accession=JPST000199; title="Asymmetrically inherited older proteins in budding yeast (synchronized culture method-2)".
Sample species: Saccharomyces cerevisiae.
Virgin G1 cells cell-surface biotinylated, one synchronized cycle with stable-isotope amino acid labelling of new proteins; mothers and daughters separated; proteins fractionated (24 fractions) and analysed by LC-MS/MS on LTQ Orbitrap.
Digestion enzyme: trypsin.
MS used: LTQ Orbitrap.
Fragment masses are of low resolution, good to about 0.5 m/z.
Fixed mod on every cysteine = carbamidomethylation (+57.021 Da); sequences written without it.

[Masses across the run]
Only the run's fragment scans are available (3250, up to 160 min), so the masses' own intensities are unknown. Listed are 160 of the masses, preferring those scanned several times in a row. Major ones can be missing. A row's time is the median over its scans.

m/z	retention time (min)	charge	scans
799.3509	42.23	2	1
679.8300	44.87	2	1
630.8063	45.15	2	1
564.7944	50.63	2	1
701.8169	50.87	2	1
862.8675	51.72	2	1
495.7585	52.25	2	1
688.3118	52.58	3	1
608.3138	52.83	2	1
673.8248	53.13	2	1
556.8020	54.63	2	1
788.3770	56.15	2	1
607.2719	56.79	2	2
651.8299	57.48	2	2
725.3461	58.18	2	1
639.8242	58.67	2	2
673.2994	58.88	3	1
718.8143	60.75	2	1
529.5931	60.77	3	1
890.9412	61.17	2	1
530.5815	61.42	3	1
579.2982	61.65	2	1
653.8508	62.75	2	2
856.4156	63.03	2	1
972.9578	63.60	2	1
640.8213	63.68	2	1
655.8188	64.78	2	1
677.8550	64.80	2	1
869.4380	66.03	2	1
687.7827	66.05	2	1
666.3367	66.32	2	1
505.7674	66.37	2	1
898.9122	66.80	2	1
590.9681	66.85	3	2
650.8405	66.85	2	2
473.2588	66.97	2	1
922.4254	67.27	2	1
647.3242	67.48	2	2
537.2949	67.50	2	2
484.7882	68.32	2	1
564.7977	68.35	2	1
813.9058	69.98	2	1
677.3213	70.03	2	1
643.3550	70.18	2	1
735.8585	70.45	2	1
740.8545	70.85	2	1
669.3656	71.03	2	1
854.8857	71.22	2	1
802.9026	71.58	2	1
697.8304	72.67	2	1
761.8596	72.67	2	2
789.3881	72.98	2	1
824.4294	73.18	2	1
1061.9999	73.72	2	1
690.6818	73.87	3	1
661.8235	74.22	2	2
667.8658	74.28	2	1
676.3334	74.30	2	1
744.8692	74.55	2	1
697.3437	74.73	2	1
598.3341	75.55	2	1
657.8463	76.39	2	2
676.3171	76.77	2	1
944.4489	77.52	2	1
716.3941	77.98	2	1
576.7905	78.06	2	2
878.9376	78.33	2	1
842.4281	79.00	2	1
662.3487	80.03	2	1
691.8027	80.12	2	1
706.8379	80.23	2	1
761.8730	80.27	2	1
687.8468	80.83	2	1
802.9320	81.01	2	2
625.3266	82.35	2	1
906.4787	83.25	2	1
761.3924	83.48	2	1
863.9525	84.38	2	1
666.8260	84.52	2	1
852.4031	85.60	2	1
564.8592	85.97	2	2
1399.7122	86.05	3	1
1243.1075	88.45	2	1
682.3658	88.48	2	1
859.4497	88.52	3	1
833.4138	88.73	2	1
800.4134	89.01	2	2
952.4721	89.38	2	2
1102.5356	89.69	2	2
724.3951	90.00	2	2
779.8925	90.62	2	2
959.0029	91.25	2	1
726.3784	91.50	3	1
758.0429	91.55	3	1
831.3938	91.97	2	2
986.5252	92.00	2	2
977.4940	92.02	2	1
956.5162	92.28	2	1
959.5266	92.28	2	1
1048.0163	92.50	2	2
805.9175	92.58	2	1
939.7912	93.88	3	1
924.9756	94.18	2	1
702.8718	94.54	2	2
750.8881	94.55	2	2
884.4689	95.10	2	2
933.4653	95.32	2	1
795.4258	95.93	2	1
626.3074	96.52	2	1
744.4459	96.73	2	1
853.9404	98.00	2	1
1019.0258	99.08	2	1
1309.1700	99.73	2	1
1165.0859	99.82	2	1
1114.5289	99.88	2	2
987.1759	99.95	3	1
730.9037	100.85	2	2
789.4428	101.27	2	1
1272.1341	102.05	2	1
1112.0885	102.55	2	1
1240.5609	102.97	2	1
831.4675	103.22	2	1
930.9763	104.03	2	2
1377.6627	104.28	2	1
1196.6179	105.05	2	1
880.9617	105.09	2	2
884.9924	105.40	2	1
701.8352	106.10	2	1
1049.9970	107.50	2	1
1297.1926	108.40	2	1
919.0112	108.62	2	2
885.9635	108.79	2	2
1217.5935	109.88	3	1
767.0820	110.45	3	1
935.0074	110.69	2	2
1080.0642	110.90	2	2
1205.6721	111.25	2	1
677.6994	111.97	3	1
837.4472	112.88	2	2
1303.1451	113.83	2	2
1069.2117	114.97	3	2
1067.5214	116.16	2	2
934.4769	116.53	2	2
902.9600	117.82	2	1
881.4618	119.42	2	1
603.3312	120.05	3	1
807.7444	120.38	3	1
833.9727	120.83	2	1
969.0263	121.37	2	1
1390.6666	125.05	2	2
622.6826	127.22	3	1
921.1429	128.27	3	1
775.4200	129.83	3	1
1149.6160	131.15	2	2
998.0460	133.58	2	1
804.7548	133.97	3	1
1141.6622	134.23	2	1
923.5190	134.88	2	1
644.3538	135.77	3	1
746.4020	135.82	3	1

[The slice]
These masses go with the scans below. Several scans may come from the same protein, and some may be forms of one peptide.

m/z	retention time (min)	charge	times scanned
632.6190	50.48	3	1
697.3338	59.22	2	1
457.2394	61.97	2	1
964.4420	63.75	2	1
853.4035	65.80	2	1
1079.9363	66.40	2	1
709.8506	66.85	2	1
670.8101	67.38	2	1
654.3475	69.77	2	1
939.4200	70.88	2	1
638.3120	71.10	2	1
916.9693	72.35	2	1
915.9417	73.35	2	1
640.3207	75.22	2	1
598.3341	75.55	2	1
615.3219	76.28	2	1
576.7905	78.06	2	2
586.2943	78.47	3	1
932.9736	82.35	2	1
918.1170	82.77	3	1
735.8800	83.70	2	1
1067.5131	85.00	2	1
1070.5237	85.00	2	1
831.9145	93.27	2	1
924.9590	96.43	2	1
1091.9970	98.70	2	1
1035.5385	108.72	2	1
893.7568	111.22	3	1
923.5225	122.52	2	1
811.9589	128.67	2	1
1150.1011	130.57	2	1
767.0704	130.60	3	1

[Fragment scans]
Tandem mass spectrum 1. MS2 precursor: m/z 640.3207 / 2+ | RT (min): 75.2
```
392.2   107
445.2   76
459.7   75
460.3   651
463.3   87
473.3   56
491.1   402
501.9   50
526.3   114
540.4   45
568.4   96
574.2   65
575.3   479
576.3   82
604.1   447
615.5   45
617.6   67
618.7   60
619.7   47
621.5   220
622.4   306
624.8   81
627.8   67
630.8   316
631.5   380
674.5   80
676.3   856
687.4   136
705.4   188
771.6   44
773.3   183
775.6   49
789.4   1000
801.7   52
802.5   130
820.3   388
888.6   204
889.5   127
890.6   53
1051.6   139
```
Best candidate: LDYVLTDPGMR
Reliability: 0.99
Runners-up: none
Source protein: Protein SST2 (SST2, P11972)
Peak assignments: b3 at 392.2, y4 at 460.3, a4 at 463.3, b4-18 at 473.3, b4 at 491.1, y9^2 at 526.3, y5 at 575.3, y5 M+1 at 576.3, b5 at 604.1, prec-18^2 at 631.5, y6 at 676.3, b6-18 at 687.4, b6 at 705.4, y7-18 at 771.6, y7 at 789.4, b7-18 at 802.5, b7 at 820.3, y8 at 888.6, y8 M+1 at 889.5, y9 at 1051.6

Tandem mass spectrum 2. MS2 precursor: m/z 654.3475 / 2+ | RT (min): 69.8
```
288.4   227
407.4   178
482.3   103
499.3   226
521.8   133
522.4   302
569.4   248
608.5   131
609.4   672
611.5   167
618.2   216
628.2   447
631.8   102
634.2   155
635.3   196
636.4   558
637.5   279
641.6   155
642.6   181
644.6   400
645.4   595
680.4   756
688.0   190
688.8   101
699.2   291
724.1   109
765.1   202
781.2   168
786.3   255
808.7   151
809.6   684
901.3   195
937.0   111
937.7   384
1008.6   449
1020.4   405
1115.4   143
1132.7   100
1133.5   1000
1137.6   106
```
Best candidate: GIEAQEASDLIR(+6.02)
Reliability: 0.99
Runners-up: none
Source protein: Pre-tRNA-processing protein PTA1 (PTA1, Q01329)
Peak assignments: y3 at 407.4, b5-17 at 482.3, b5 at 499.3, y4 at 522.4, y10^2 at 569.4, y5 at 609.4, b6 at 628.2, prec-18^2 at 645.4, y6 at 680.4, b7 at 699.2, b8 at 786.3, y7 at 809.6, b9 at 901.3, y8 at 937.7, y9 at 1008.6, y10 at 1137.6

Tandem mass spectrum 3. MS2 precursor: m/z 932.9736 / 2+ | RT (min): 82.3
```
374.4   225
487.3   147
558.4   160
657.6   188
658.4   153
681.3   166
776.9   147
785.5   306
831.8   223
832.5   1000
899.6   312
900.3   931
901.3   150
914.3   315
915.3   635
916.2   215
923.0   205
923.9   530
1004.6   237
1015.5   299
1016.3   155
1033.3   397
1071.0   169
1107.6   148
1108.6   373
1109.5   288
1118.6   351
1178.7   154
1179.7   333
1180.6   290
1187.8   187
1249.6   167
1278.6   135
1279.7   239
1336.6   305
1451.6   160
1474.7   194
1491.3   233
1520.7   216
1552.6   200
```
Best candidate: QAITDSMNGDPELINIK(+6.02)
Reliability: 0.90
Runners-up: none
Source protein: Mannosyltransferase KTR6 (KTR6, P54070)
Peak assignments: y14^2 at 776.9, y7 at 832.5, b9-18 at 900.3, prec-18^2 at 923.9, y9 at 1004.6, b10-18 at 1015.5, b10 at 1033.3, y10 at 1118.6, y11 at 1249.6, y12 at 1336.6, y13 at 1451.6, y14 at 1552.6

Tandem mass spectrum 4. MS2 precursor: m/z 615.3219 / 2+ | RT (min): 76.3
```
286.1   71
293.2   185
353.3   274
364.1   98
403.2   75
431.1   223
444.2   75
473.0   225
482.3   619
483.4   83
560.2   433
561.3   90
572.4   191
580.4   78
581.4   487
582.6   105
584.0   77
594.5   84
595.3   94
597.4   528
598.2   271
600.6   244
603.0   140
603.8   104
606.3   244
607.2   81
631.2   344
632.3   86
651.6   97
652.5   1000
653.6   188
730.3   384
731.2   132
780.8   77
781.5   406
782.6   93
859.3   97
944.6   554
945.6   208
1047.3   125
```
Best candidate: EGVYEAVESLK(+6.02)
Reliability: 0.99
Runners-up: none
Source protein: Isocitrate dehydrogenase [NAD] subunit 1, mitochondrial (IDH1, P28834)
Peak assignments: b3 at 286.1, y3 at 353.3, y8^2 at 473.0, y4 at 482.3, y4 M+1 at 483.4, b5-18 at 560.2, b5-18 M+1 at 561.3, y5 at 581.4, y5 M+1 at 582.6, prec-18^2 at 606.3, b6-18 at 631.2, b6-18 M+1 at 632.3, y6 at 652.5, y6 M+1 at 653.6, y7 at 781.5, y7 M+1 at 782.6, y8 at 944.6, y8 M+1 at 945.6

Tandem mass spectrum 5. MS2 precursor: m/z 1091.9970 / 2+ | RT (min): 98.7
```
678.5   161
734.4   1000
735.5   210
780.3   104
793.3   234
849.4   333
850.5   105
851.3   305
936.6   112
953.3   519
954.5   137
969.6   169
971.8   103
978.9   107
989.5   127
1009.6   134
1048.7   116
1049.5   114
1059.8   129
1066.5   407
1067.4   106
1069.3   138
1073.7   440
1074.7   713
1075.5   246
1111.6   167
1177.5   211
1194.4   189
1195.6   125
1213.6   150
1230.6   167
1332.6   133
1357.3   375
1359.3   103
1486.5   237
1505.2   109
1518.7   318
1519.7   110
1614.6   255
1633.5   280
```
Best candidate: STVVYDPYFFIACNDESR
Reliability: 0.90
Runners-up: none
Source protein: DNA polymerase epsilon catalytic subunit A (POL2, P21951)
Peak assignments: a7 at 734.4, y6 at 780.3, y7 at 851.3, y17^2 at 1048.7, y9 at 1111.6, b11 at 1332.6, y12 at 1518.7, y12 M+1 at 1519.7, y13 at 1633.5

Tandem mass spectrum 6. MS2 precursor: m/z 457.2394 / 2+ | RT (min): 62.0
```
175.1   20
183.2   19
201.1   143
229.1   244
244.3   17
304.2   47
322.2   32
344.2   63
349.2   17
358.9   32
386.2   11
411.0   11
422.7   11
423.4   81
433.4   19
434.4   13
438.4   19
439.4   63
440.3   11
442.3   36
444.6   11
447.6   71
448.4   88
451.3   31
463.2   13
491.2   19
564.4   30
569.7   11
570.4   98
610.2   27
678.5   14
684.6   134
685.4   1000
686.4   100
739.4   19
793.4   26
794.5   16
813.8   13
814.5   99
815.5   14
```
Best candidate: DIDQIPGR
Reliability: 0.85
Runners-up: none
Source protein: DNA polymerase epsilon catalytic subunit A (POL2, P21951)
Peak assignments: y1 at 175.1, a2 at 201.1, b2 at 229.1, b3 at 344.2, y4 at 442.3, prec-18^2 at 448.4, y5 at 570.4, y6 at 685.4, y6 M+1 at 686.4, b7 at 739.4

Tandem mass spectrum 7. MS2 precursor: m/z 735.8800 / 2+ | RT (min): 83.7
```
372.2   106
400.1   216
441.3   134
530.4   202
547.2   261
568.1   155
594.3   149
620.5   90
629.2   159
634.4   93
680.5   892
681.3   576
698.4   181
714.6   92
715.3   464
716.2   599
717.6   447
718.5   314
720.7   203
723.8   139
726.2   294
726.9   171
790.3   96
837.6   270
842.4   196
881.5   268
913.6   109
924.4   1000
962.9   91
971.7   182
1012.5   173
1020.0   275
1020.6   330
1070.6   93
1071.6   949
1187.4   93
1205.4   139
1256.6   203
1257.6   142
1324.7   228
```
Best candidate: GDNIFSVGSDNVLK(+6.02)
Reliability: 0.90
Runners-up: none
Source protein: WD repeat-containing protein JIP5 (JIP5, Q06214)
Peak assignments: a4 at 372.2, b4 at 400.1, b5-17 at 530.4, b5 at 547.2, y5 at 594.3, b6 at 634.4, b7-18 at 715.3, b7-17 at 716.2, b8 at 790.3, y8 at 837.6, y9 at 924.4, y10 at 1071.6, b12-18 at 1187.4, b12 at 1205.4

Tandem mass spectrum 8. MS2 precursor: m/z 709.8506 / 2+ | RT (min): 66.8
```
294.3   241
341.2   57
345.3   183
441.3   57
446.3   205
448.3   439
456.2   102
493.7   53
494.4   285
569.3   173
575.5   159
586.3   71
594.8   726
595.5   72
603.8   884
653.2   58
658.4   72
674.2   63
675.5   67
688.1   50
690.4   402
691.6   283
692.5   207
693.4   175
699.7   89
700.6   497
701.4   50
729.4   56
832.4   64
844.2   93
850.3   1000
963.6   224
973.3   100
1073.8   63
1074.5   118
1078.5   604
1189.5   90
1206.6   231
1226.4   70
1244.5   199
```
Best candidate: LVQDLCDETGIR
Reliability: 0.99
Runners-up: none
Source protein: DNA-binding protein RAP1 (RAP1, P11938)
Peak assignments: b3 at 341.2, y3 at 345.3, y4 at 446.3, b4 at 456.2, b5 at 569.3, y5 at 575.5, y10-18^2 at 594.8, y10^2 at 603.8, y6 at 690.4, prec-18^2 at 700.6, b6 at 729.4, y7-18 at 832.4, y7 at 850.3, y8 at 963.6, b8 at 973.3, b9 at 1074.5, y9 at 1078.5, y10-17 at 1189.5, y10 at 1206.6, b11 at 1244.5

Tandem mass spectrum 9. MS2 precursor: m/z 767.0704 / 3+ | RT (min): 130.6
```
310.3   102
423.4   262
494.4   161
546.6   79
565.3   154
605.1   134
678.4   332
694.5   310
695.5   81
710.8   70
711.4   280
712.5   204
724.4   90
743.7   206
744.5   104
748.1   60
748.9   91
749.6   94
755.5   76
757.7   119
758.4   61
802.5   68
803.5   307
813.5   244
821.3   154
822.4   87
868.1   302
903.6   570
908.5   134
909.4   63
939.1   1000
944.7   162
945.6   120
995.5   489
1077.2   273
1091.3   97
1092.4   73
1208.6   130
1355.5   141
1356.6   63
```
Best candidate: VPEVGEIAINDAFMLEAAIYK(+6.02)
Reliability: 0.90
Runners-up: none
Source protein: Farnesyl pyrophosphate synthase (ERG20, P08524)
Peak assignments: y9^2 at 546.6, b12^2 at 605.1, b13^2 at 678.4, b7 at 724.4, b14^2 or y13-18^2 at 743.7, y7 at 813.5, b9 at 908.5, y8 at 944.7, y8 M+1 at 945.6, b12 at 1208.6

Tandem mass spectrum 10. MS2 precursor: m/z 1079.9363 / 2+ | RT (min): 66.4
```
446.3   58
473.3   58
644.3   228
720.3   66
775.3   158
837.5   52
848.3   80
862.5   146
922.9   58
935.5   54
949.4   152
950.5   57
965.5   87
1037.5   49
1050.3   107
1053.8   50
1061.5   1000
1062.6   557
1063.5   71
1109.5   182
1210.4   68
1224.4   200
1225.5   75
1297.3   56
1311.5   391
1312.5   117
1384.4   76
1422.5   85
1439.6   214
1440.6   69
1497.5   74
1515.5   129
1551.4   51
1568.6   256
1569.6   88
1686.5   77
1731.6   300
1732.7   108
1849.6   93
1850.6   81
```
Best candidate: ANEIYEQSDCSSMGNYYK
Reliability: 0.99
Runners-up: none
Source protein: Mitochondrial metalloendopeptidase OMA1 (OMA1, P36163)
Peak assignments: y3 at 473.3, y5 at 644.3, b6 at 720.3, y6 at 775.3, b7 at 848.3, y7 at 862.5, y15^2 at 922.9, b8 at 935.5, y8 at 949.4, y8 M+1 at 950.5, b9 at 1050.3, y9 at 1109.5, b10 at 1210.4, y10 at 1224.4, y10 M+1 at 1225.5, b11 at 1297.3, y11 at 1311.5, y11 M+1 at 1312.5, b12 at 1384.4, y12-17 at 1422.5, y12 at 1439.6, y12 M+1 at 1440.6, b13-18 at 1497.5, b13 at 1515.5, y13-17 at 1551.4, y13 at 1568.6, y13 M+1 at 1569.6, b15 at 1686.5, y14 at 1731.6, y14 M+1 at 1732.7, b16 at 1849.6, b16 M+1 at 1850.6

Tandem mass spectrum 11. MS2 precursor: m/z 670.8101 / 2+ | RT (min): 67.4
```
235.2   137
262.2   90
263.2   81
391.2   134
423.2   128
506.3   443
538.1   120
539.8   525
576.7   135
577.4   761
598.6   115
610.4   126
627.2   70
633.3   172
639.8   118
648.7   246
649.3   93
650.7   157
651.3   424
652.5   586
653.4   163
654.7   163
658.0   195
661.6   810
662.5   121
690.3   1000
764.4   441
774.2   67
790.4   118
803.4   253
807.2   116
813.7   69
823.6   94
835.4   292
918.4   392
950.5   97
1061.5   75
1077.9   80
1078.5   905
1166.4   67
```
Best candidate: YVCDIIADESR
Reliability: 0.99
Runners-up: none
Source protein: Conserved oligomeric Golgi complex subunit 4 (COG4, Q06096)
Peak assignments: a2 at 235.2, y2 at 262.2, b2 at 263.2, y3 at 391.2, b3 at 423.2, y4 at 506.3, b4 at 538.1, y9^2 at 539.8, y5 at 577.4, b5-18 at 633.3, b5 at 651.3, prec-18^2 at 661.6, y6 at 690.3, b6 at 764.4, y7 at 803.4, b7 at 835.4, y8 at 918.4, b8 at 950.5, y9 at 1078.5, b10 at 1166.4

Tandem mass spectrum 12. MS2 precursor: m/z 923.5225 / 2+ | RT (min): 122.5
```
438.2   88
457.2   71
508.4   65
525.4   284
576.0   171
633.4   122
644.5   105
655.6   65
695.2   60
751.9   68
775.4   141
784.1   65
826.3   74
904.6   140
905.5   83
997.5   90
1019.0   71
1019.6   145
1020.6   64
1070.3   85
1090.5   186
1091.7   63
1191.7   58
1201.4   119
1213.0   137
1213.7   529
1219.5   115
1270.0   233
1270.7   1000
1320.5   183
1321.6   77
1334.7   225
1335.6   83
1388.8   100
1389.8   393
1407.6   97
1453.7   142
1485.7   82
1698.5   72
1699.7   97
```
Best candidate: none found

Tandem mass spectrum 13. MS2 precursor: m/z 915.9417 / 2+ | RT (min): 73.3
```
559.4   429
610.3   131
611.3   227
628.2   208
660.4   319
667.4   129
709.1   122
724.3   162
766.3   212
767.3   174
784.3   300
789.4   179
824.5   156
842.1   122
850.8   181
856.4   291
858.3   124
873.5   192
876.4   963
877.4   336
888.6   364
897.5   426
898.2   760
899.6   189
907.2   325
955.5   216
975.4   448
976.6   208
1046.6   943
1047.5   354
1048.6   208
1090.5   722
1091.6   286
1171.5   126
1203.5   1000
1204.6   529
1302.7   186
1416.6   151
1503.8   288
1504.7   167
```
Best candidate: MPVSNVIDVSETPEGEK
Reliability: 0.99
Runners-up: none
Source protein: Replication factor C subunit 1 (RFC1, P38630)
Peak assignments: y5 at 559.4, b6-18 at 610.3, b6-17 at 611.3, b6 at 628.2, y6 at 660.4, y13^2 at 709.1, b7-17 at 724.3, y7 at 789.4, b8 at 856.4, y8-18 at 858.3, y8 at 876.4, y8 M+1 at 877.4, prec-18^2 at 907.2, b9 at 955.5, y9 at 975.4, y9 M+1 at 976.6, y10 at 1090.5, y10 M+1 at 1091.6, b11 at 1171.5, y11 at 1203.5, y11 M+1 at 1204.6, y12 at 1302.7, y13 at 1416.6, y14 at 1503.8, y14 M+1 at 1504.7

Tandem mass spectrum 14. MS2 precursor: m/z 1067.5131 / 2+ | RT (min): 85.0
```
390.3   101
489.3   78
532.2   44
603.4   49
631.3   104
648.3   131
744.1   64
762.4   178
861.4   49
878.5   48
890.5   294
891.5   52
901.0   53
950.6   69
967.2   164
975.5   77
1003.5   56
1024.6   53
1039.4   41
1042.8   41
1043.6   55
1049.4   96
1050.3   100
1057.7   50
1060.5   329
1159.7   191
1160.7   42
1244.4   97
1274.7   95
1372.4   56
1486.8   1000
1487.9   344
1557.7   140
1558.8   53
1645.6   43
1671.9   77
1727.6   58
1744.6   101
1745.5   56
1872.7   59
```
Best candidate: YAVENAPDDVGIQCLVQSR
Reliability: 0.99
Runners-up: none
Source protein: 2-isopropylmalate synthase 2, mitochondrial (LEU9, Q12166)
Peak assignments: y3 at 390.3, y4 at 489.3, b6-17 at 631.3, b6 at 648.3, y13^2 at 744.1, y6 at 762.4, y7 at 890.5, y7 M+1 at 891.5, y16^2 at 901.0, y17^2 at 950.6, b9 at 975.5, y8 at 1003.5, y9-17 at 1043.6, y9 at 1060.5, y10 at 1159.7, y10 M+1 at 1160.7, y11 at 1274.7, y13 at 1486.8, y13 M+1 at 1487.9, y14 at 1557.7, y14 M+1 at 1558.8, y15 at 1671.9

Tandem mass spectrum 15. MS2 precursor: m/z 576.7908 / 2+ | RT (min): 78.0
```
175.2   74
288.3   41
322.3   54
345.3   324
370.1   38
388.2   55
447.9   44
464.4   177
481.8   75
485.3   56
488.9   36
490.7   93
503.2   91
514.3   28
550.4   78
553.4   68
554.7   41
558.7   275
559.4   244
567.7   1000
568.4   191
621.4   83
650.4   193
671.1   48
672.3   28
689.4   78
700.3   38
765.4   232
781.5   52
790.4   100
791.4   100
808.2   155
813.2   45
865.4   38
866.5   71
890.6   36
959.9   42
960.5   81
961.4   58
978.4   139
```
Best candidate: GDNTDWLGIR(+6.02)
Reliability: 0.99
Runners-up: none
Source protein: Pentafunctional AROM polypeptide (ARO1, P08566)
Peak assignments: b4-18 at 370.1, b4 at 388.2, y4 at 464.4, b5-18 at 485.3, y8^2 at 490.7, b5 at 503.2, prec-18^2 at 567.7, y5 at 650.4, b6 at 689.4, y6 at 765.4, y7 at 866.5

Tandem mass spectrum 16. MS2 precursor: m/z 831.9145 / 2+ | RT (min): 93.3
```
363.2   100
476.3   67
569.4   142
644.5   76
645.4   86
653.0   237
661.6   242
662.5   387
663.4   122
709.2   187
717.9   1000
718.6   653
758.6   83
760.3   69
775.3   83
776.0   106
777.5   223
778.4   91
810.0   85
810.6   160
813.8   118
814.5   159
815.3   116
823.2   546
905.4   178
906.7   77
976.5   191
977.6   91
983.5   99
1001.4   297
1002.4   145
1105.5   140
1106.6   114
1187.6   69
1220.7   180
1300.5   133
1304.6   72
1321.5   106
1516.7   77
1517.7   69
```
Best candidate: IDLTDEAKDWLTDK
Reliability: 0.99
Runners-up: none
Source protein: Heat shock protein 78, mitochondrial (HSP78, P33416)
Peak assignments: y3 at 363.2, y4 at 476.3, y5-18 at 644.5, y5-17 at 645.4, y11^2 at 661.6, y5 at 662.5, y5 M+1 at 663.4, y12^2 at 717.9, y6-17 at 760.3, y13^2 at 775.3, y6 at 777.5, y6 M+1 at 778.4, prec-18^2 at 823.2, y7 at 905.4, y8 at 976.5, y8 M+1 at 977.6, b9-18 at 983.5, b9 at 1001.4, b9 M+1 at 1002.4, y9 at 1105.5, y9 M+1 at 1106.6, b10 at 1187.6, y10 at 1220.7, b11 at 1300.5, y11-17 at 1304.6, y11 at 1321.5, b13 at 1516.7, b13 M+1 at 1517.7

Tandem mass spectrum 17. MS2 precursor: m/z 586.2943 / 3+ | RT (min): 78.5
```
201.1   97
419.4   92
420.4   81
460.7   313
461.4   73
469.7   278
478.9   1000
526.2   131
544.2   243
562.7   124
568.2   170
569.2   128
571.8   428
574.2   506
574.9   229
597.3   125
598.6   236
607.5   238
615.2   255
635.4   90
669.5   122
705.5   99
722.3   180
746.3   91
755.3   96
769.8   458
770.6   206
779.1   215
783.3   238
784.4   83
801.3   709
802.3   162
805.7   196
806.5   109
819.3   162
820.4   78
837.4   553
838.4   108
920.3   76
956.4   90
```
Best candidate: AEETIAWLDSNTTATK(+6.02)
Reliability: 0.85
Runners-up: none
Source protein: Heat shock protein SSA2 (SSA2, P10592)
Peak assignments: b2 at 201.1, y9^2 at 478.9, b5-18 at 526.2, b5 at 544.2, y10^2 at 571.8, y11^2 at 607.5, b6 at 615.2, y13-18^2 at 705.5, y14-18^2 at 769.8, y14^2 at 779.1, b7-18 at 783.3, b7-18 M+1 at 784.4, b7 at 801.3, b7 M+1 at 802.3, y9 at 956.4

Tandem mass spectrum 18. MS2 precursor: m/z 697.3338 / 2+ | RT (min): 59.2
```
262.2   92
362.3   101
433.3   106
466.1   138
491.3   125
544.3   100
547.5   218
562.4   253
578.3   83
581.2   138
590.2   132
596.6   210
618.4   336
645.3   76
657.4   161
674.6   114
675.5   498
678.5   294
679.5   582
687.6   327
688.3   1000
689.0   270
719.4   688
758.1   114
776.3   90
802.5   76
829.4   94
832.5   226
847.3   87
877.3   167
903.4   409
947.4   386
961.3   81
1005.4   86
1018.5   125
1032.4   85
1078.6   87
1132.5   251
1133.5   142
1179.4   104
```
Best candidate: VDTMDITANATNK
Reliability: 0.99
Runners-up: none
Source protein: Cytoplasmic tRNA 2-thiolation protein 2 (NCS2, P53923)
Peak assignments: y3 at 362.3, y4 at 433.3, b5-18 at 544.3, y5 at 547.5, b5 at 562.4, y6 at 618.4, b6-18 at 657.4, b6 at 675.5, prec-18^2 at 688.3, y7 at 719.4, b7 at 776.3, b8-18 at 829.4, y8 at 832.5, b8 at 847.3, y9 at 947.4, b9 at 961.3, b10 at 1032.4, y10 at 1078.6, y11 at 1179.4

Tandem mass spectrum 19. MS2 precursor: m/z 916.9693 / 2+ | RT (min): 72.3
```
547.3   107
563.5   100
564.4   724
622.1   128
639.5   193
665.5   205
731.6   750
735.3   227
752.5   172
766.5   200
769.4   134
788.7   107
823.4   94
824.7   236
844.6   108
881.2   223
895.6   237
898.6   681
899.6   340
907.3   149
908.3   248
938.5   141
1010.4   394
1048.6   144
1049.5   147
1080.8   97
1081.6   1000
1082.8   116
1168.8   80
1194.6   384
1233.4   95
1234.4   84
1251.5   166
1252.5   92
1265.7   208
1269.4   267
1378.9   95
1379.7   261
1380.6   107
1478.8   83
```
Best candidate: APADVNAIADETTPLNSK(+6.02)
Reliability: 0.99
Runners-up: none
Source protein: Iron transporter SMF3 (SMF3, Q12078)
Peak assignments: y5-17 at 547.3, y5 at 564.4, b7 at 639.5, y6 at 665.5, b8-17 at 735.3, b8 at 752.5, y7 at 766.5, b9 at 823.4, y8 at 895.6, prec-18^2 at 908.3, b10 at 938.5, y9 at 1010.4, b11-18 at 1049.5, y10 at 1081.6, y10 M+1 at 1082.8, b12 at 1168.8, y11 at 1194.6, y12 at 1265.7, y13 at 1379.7, y13 M+1 at 1380.6, y14 at 1478.8

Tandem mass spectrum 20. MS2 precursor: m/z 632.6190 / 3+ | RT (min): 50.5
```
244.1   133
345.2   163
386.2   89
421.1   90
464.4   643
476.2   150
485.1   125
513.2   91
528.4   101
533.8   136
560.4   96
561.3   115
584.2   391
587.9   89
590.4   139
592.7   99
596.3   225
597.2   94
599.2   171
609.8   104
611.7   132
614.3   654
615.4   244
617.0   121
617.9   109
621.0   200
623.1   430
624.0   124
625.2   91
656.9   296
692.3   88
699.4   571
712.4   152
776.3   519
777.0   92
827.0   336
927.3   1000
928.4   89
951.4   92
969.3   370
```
Best candidate: NETPAAQEQPMPDNEPK
Reliability: 0.99
Runners-up: none
Source protein: UBX domain-containing protein 1 (SHP1, P34223)
Peak assignments: y2 or b2 at 244.1, b3 at 345.2, b8^2 at 421.1, y8^2 at 464.4, b9^2 or a5 at 485.1, b5 at 513.2, y9^2 at 528.4, b10^2 at 533.8, b6 at 584.2, b11-18^2 at 590.4, y10^2 at 592.7, b11^2 at 599.2, y11^2 at 656.9, y12^2 at 692.3, y6 at 699.4, b7 at 712.4, y14^2 at 776.3, y15^2 or b15^2 at 827.0, y8 at 927.3, y8 M+1 at 928.4, b9-18 at 951.4, b9 at 969.3

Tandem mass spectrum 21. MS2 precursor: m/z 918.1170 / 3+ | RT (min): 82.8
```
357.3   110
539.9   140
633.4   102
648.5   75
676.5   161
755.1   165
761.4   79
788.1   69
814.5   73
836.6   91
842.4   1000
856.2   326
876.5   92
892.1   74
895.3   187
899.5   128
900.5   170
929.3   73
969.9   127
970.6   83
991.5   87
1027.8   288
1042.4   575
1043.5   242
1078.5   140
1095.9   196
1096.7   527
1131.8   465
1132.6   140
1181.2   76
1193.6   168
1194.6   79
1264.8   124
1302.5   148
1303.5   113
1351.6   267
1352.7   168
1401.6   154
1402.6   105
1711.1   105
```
Best candidate: IDYVAHDDIPYVSADSDDIYKPIK
Reliability: 0.99
Runners-up: none
Source protein: Choline-phosphate cytidylyltransferase (PCT1, P13259)
Peak assignments: y3 at 357.3, y9^2 at 539.9, y5 at 648.5, y12^2 at 676.5, y6 at 761.4, b7 at 814.5, y22^3 at 842.4, y15^2 at 856.2, y7 at 876.5, b8 at 929.3, y17^2 at 969.9, y8 at 991.5, y18^2 at 1027.8, b9 at 1042.4, b9 M+1 at 1043.5, y9 at 1078.5, y19^2 at 1095.9, y20^2 at 1131.8, y21^2 at 1181.2, y10 at 1193.6, y10 M+1 at 1194.6, b11 at 1302.5, y12 at 1351.6, y12 M+1 at 1352.7, b12 at 1401.6, b12 M+1 at 1402.6

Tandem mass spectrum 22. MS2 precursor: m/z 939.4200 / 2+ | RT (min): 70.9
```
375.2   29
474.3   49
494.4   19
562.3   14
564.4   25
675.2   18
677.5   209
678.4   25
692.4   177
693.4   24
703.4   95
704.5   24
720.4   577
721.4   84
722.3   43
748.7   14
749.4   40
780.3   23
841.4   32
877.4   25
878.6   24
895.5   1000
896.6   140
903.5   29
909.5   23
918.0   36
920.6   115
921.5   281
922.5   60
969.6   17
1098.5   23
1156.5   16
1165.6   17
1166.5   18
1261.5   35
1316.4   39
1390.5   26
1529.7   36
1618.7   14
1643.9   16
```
Best candidate: VCDIEYEQLCNVDSK(+6.02)
Reliability: 0.90
Runners-up: none
Source protein: L-asparaginase 1 (ASP1, P38986)
Peak assignments: b3 at 375.2, b6 at 780.3, y7 at 841.4, b7 at 909.5, y9 at 1098.5, y10 at 1261.5, y11 at 1390.5

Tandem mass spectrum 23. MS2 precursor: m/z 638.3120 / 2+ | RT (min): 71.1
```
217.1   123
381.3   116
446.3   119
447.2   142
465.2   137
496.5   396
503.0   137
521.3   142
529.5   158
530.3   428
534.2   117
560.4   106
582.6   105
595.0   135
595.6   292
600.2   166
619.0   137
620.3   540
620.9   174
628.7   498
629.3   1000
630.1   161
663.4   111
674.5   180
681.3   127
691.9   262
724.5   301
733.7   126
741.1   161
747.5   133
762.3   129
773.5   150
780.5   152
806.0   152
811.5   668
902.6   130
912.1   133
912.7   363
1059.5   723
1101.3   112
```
Best candidate: SEFTSEVDSLR(+6.02)
Reliability: 0.99
Runners-up: none
Source protein: Elongator complex protein 1 (IKI3, Q06706)
Peak assignments: b2 at 217.1, y3 at 381.3, b4-18 at 447.2, b4 at 465.2, y4 at 496.5, y9^2 at 530.3, y10^2 at 595.0, y5 at 595.6, prec-18^2 at 629.3, b6-18 at 663.4, b6 at 681.3, y6 at 724.5, b7 at 780.5, y7 at 811.5, y8 at 912.7, y9 at 1059.5

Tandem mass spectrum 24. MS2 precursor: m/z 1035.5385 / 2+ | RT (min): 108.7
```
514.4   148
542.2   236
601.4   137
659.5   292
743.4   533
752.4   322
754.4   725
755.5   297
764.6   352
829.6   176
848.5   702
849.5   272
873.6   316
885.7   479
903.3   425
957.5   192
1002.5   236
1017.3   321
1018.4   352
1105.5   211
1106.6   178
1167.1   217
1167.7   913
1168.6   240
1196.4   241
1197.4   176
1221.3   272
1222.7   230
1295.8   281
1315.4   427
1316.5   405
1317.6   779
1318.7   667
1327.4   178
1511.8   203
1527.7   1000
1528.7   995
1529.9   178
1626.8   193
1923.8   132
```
Best candidate: SENIDSEQPITIAASFLTK(+6.02)
Reliability: 0.90
Runners-up: none
Source protein: Uncharacterized protein ANR2 (ANR2, P36090)
Peak assignments: y4 at 514.4, b5-17 at 542.2, y5 at 601.4, y7 at 743.4, b8 at 903.3, y9 at 957.5, y11 at 1167.7, y11 M+1 at 1168.6, b11-18 at 1196.4, b11-18 M+1 at 1197.4, y12 at 1295.8, b12 at 1327.4, y14 at 1511.8, y15 at 1626.8

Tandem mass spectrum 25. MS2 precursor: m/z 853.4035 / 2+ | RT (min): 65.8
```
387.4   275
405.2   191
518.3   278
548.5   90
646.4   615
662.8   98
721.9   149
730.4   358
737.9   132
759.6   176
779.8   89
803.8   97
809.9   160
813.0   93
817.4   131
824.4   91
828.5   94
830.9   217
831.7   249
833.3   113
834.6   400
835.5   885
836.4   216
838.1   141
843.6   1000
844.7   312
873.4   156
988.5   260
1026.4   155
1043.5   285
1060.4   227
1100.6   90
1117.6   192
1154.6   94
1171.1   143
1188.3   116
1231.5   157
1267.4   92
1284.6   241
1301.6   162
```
Best candidate: VFNNNEDNIGAIEEK
Reliability: 0.99
Runners-up: none
Source protein: DNA repair protein RAD9 (RAD9, P14737)
Peak assignments: y3 at 405.2, y4 at 518.3, y6 at 646.4, y13^2 at 730.4, y7 at 759.6, y14^2 at 803.8, b7 at 833.3, y8 at 873.4, y9 at 988.5, b9-17 at 1043.5, b9 at 1060.4, y10-17 or b10-17 at 1100.6, y10 at 1117.6, y11 at 1231.5, b12-17 at 1284.6, b12 at 1301.6

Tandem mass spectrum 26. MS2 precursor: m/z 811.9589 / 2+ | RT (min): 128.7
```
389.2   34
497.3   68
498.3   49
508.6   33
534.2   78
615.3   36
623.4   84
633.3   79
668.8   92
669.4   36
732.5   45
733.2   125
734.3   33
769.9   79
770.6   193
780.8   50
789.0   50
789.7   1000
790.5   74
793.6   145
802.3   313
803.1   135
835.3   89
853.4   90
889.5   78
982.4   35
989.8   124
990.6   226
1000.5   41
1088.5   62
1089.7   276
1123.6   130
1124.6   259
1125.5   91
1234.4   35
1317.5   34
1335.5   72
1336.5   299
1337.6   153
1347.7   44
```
Best candidate: FFCPVILNPKLFK
Reliability: 0.60
Runners-up: none
Source protein: Inhibitory regulator protein BUD2/CLA2 (BUD2, P33314), if the peptide is right
Peak assignments: y3-18 at 389.2, b4-18 at 534.2, y5-17 at 615.3, a5 at 623.4, b5-18 at 633.3, prec-18^2 at 803.1, b9 at 1088.5

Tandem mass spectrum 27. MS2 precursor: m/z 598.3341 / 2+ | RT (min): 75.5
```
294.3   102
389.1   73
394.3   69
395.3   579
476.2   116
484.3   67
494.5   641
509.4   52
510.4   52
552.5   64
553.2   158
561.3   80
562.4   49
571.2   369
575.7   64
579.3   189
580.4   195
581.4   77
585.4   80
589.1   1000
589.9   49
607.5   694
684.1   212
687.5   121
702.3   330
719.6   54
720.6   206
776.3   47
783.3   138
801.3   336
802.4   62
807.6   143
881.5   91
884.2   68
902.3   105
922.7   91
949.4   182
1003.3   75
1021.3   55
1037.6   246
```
Best candidate: SADDSIIVTLR(+6.02)
Reliability: 0.99
Runners-up: none
Source protein: Cysteine proteinase 1, mitochondrial (LAP3, Q01532)
Peak assignments: y2 at 294.3, b4 at 389.1, y3 at 395.3, b5 at 476.2, y4 at 494.5, a6 at 561.3, b6-18 at 571.2, y5 at 607.5, b7 at 702.3, y6 at 720.6, b8-18 at 783.3, b8 at 801.3, b8 M+1 at 802.4, y7 at 807.6, b9 at 902.3, y8 at 922.7, y9 at 1037.6

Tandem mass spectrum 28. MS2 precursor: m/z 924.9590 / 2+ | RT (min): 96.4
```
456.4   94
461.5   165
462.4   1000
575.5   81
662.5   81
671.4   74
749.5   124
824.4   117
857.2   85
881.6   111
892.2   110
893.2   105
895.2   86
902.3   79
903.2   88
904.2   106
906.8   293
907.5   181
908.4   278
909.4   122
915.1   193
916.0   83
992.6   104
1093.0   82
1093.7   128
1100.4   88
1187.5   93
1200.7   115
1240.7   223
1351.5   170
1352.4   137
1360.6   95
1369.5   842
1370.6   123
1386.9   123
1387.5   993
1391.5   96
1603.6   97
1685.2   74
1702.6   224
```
Best candidate: NMDTFFTDQSSIPLVK(+6.02)
Reliability: 0.99
Runners-up: none
Source protein: Nucleoporin NUP159 (NUP159, P40477)
Peak assignments: y4 at 462.4, y5 at 575.5, y6 at 662.5, y7 at 749.5, b7 at 857.2, y9 at 992.6, y10 at 1093.7, b9 at 1100.4, b10 at 1187.5, y11 at 1240.7, b12-18 at 1369.5, b12-18 M+1 at 1370.6, b12 at 1387.5, y14 at 1603.6

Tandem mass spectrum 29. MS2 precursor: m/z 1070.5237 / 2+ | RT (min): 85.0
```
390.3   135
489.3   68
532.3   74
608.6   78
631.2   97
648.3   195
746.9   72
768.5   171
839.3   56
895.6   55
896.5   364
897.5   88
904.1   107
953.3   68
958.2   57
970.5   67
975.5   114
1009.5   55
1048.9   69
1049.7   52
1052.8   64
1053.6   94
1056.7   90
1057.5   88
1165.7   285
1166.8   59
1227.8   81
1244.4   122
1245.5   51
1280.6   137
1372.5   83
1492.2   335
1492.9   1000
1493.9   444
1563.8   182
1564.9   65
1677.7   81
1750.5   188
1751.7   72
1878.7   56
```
Relative to scan 14, this peptide measures about 6.02 Da heavier. Recurring here: that scan's b6 and b9. Moved by the same mass: that scan's y6 to 768.5, y7 to 896.5, y8 to 1009.5, y10 to 1165.7, y11 to 1280.6.
Best candidate: YAVENAPDDVGIQCLVQSR(+6.02)
Reliability: 0.99
Runners-up: none
Source protein: 2-isopropylmalate synthase 2, mitochondrial (LEU9, Q12166)
Peak assignments: y5 at 608.6, b6-17 at 631.2, b6 at 648.3, y13^2 at 746.9, y6 at 768.5, y15^2 at 839.3, y7 at 896.5, y7 M+1 at 897.5, y16^2 at 904.1, y17^2 at 953.3, b9-17 at 958.2, b9 at 975.5, y8 at 1009.5, b10-18 at 1056.7, y10 at 1165.7, y10 M+1 at 1166.8, b12 at 1244.4, b12 M+1 at 1245.5, y11 at 1280.6, b13 at 1372.5, y13 at 1492.9, y13 M+1 at 1493.9, y14 at 1563.8, y14 M+1 at 1564.9, y15 at 1677.7

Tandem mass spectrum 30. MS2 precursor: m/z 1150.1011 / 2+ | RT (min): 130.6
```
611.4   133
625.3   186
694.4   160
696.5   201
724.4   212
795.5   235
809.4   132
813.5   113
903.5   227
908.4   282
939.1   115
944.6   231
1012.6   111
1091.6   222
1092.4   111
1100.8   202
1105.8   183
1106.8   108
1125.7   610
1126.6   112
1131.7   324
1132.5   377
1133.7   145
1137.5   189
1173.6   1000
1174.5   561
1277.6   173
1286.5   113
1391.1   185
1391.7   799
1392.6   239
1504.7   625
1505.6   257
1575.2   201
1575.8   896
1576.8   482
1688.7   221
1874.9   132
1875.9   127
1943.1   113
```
The same neutral mass as scan 9, at another charge and at about the same time. The peaks in common include scan 9's b7, b9, y7 and y8.
Best candidate: VPEVGEIAINDAFMLEAAIYK(+6.02)
Reliability: 0.99
Runners-up: none
Source protein: Farnesyl pyrophosphate synthase (ERG20, P08524)
Peak assignments: b6 at 611.4, y12^2 at 696.5, b7 at 724.4, b8 at 795.5, y7 at 813.5, b9 at 908.4, y8 at 944.6, y9 at 1091.6, y9 M+1 at 1092.4, y20^2 at 1100.8, b11 at 1137.5, y11 at 1277.6, y12 at 1391.7, y12 M+1 at 1392.6, y13 at 1504.7, y13 M+1 at 1505.6, y14 at 1575.8, y14 M+1 at 1576.8, y17 at 1874.9, y17 M+1 at 1875.9

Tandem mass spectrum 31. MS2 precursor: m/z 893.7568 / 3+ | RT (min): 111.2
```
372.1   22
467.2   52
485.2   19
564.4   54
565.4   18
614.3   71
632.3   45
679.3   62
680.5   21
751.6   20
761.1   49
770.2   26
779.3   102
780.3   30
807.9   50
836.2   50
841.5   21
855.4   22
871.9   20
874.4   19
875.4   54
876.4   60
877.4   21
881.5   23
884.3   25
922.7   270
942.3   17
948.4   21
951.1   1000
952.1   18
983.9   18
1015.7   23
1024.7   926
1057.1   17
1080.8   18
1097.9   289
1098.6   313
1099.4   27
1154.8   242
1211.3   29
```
Best candidate: EEILFFGPDEGTAGFVDWATNHAR
Reliability: 0.90
Runners-up: none
Source protein: NAD-specific glutamate dehydrogenase (GDH2, P33327)
Peak assignments: b3 at 372.1, b4 at 485.2, b5-18 at 614.3, b5 at 632.3, y21^3 at 770.2, b6 at 779.3, b6 M+1 at 780.3, b7 at 836.2, y17^2 at 922.7, y18^2 at 951.1, y19^2 at 1024.7, y20^2 at 1097.9, y21^2 at 1154.8, y22^2 at 1211.3

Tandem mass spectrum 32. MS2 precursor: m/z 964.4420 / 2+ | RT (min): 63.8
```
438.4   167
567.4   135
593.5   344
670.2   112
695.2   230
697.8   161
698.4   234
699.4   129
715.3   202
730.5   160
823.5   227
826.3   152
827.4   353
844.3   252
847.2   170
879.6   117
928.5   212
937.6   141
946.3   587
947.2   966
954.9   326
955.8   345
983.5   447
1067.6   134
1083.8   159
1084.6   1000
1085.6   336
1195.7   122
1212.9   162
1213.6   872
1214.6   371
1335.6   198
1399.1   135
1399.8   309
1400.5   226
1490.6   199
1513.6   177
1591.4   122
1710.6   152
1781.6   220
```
Best candidate: VADENWETCQQETLAK(+6.02)
Reliability: 0.99
Runners-up: none
Source protein: THO complex subunit MFT1 (MFT1, P33441)
Peak assignments: y4 at 438.4, y5 at 567.4, y6 at 695.2, b6-17 at 698.4, b6-17 M+1 at 699.4, b6 at 715.3, y7 at 823.5, b7-18 at 826.3, b7-17 at 827.4, b7 at 844.3, y14^2 at 879.6, b8-17 at 928.5, prec-18^2 at 955.8, y8 at 983.5, y9-17 at 1067.6, y9 at 1084.6, y9 M+1 at 1085.6, y10-18 at 1195.7, y10 at 1213.6, y10 M+1 at 1214.6, y11 at 1399.8, b12 at 1490.6, y12 at 1513.6, b13 at 1591.4

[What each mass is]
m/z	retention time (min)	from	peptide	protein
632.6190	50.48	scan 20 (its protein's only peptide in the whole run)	NETPAAQEQPMPDNEPK	SHP1 (rests on one peptide)
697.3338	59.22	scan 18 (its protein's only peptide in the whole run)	VDTMDITANATNK	NCS2 (rests on one peptide)
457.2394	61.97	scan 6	DIDQIPGR	POL2
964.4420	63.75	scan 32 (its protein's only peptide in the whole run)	VADENWETCQQETLAK(+6.02)	MFT1 (rests on one peptide)
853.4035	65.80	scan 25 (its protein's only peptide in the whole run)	VFNNNEDNIGAIEEK	RAD9 (rests on one peptide)
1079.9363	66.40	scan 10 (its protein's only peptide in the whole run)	ANEIYEQSDCSSMGNYYK	OMA1 (rests on one peptide)
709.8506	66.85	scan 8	LVQDLCDETGIR	RAP1
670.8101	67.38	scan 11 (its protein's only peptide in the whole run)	YVCDIIADESR	COG4 (rests on one peptide)
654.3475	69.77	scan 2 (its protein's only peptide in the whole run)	GIEAQEASDLIR(+6.02)	PTA1 (rests on one peptide)
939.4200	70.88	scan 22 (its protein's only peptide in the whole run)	VCDIEYEQLCNVDSK(+6.02)	ASP1 (rests on one peptide)
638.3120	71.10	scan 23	SEFTSEVDSLR(+6.02)	IKI3
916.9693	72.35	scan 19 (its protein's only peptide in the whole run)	APADVNAIADETTPLNSK(+6.02)	SMF3 (rests on one peptide)
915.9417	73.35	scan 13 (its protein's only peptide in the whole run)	MPVSNVIDVSETPEGEK	RFC1 (rests on one peptide)
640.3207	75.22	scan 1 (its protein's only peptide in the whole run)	LDYVLTDPGMR	SST2 (rests on one peptide)
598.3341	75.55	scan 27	SADDSIIVTLR(+6.02)	LAP3
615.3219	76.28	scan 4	EGVYEAVESLK(+6.02)	IDH1
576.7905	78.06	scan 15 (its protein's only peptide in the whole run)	GDNTDWLGIR(+6.02)	ARO1 (rests on one peptide)
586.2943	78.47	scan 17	AEETIAWLDSNTTATK(+6.02)	SSA2
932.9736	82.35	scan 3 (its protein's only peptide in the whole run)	QAITDSMNGDPELINIK(+6.02)	KTR6 (rests on one peptide)
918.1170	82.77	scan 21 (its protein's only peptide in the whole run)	IDYVAHDDIPYVSADSDDIYKPIK	PCT1 (rests on one peptide)
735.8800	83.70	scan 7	GDNIFSVGSDNVLK(+6.02)	JIP5
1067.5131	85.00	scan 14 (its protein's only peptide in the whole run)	YAVENAPDDVGIQCLVQSR	LEU9 (rests on one peptide)
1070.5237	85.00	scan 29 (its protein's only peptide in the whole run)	YAVENAPDDVGIQCLVQSR(+6.02)	LEU9 (rests on one peptide)
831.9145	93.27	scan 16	IDLTDEAKDWLTDK	HSP78
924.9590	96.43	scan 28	NMDTFFTDQSSIPLVK(+6.02)	NUP159
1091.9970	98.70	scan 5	STVVYDPYFFIACNDESR	POL2
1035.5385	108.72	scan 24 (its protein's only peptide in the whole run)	SENIDSEQPITIAASFLTK(+6.02)	ANR2 (rests on one peptide)
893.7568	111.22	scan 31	EEILFFGPDEGTAGFVDWATNHAR	GDH2
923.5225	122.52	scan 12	unassigned	-
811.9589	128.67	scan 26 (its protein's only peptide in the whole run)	FFCPVILNPKLFK (uncertain)	BUD2, if the peptide is right (rests on one peptide)
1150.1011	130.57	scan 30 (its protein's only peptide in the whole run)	VPEVGEIAINDAFMLEAAIYK(+6.02)	ERG20 (rests on one peptide)
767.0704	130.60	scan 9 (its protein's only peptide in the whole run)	VPEVGEIAINDAFMLEAAIYK(+6.02)	ERG20 (rests on one peptide)

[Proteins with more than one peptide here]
- Scans 5 and 6: 2 peptides of DNA polymerase epsilon catalytic subunit A (POL2, P21951). These scans cover residues 68-75 and 131-148 of its 2222 residues.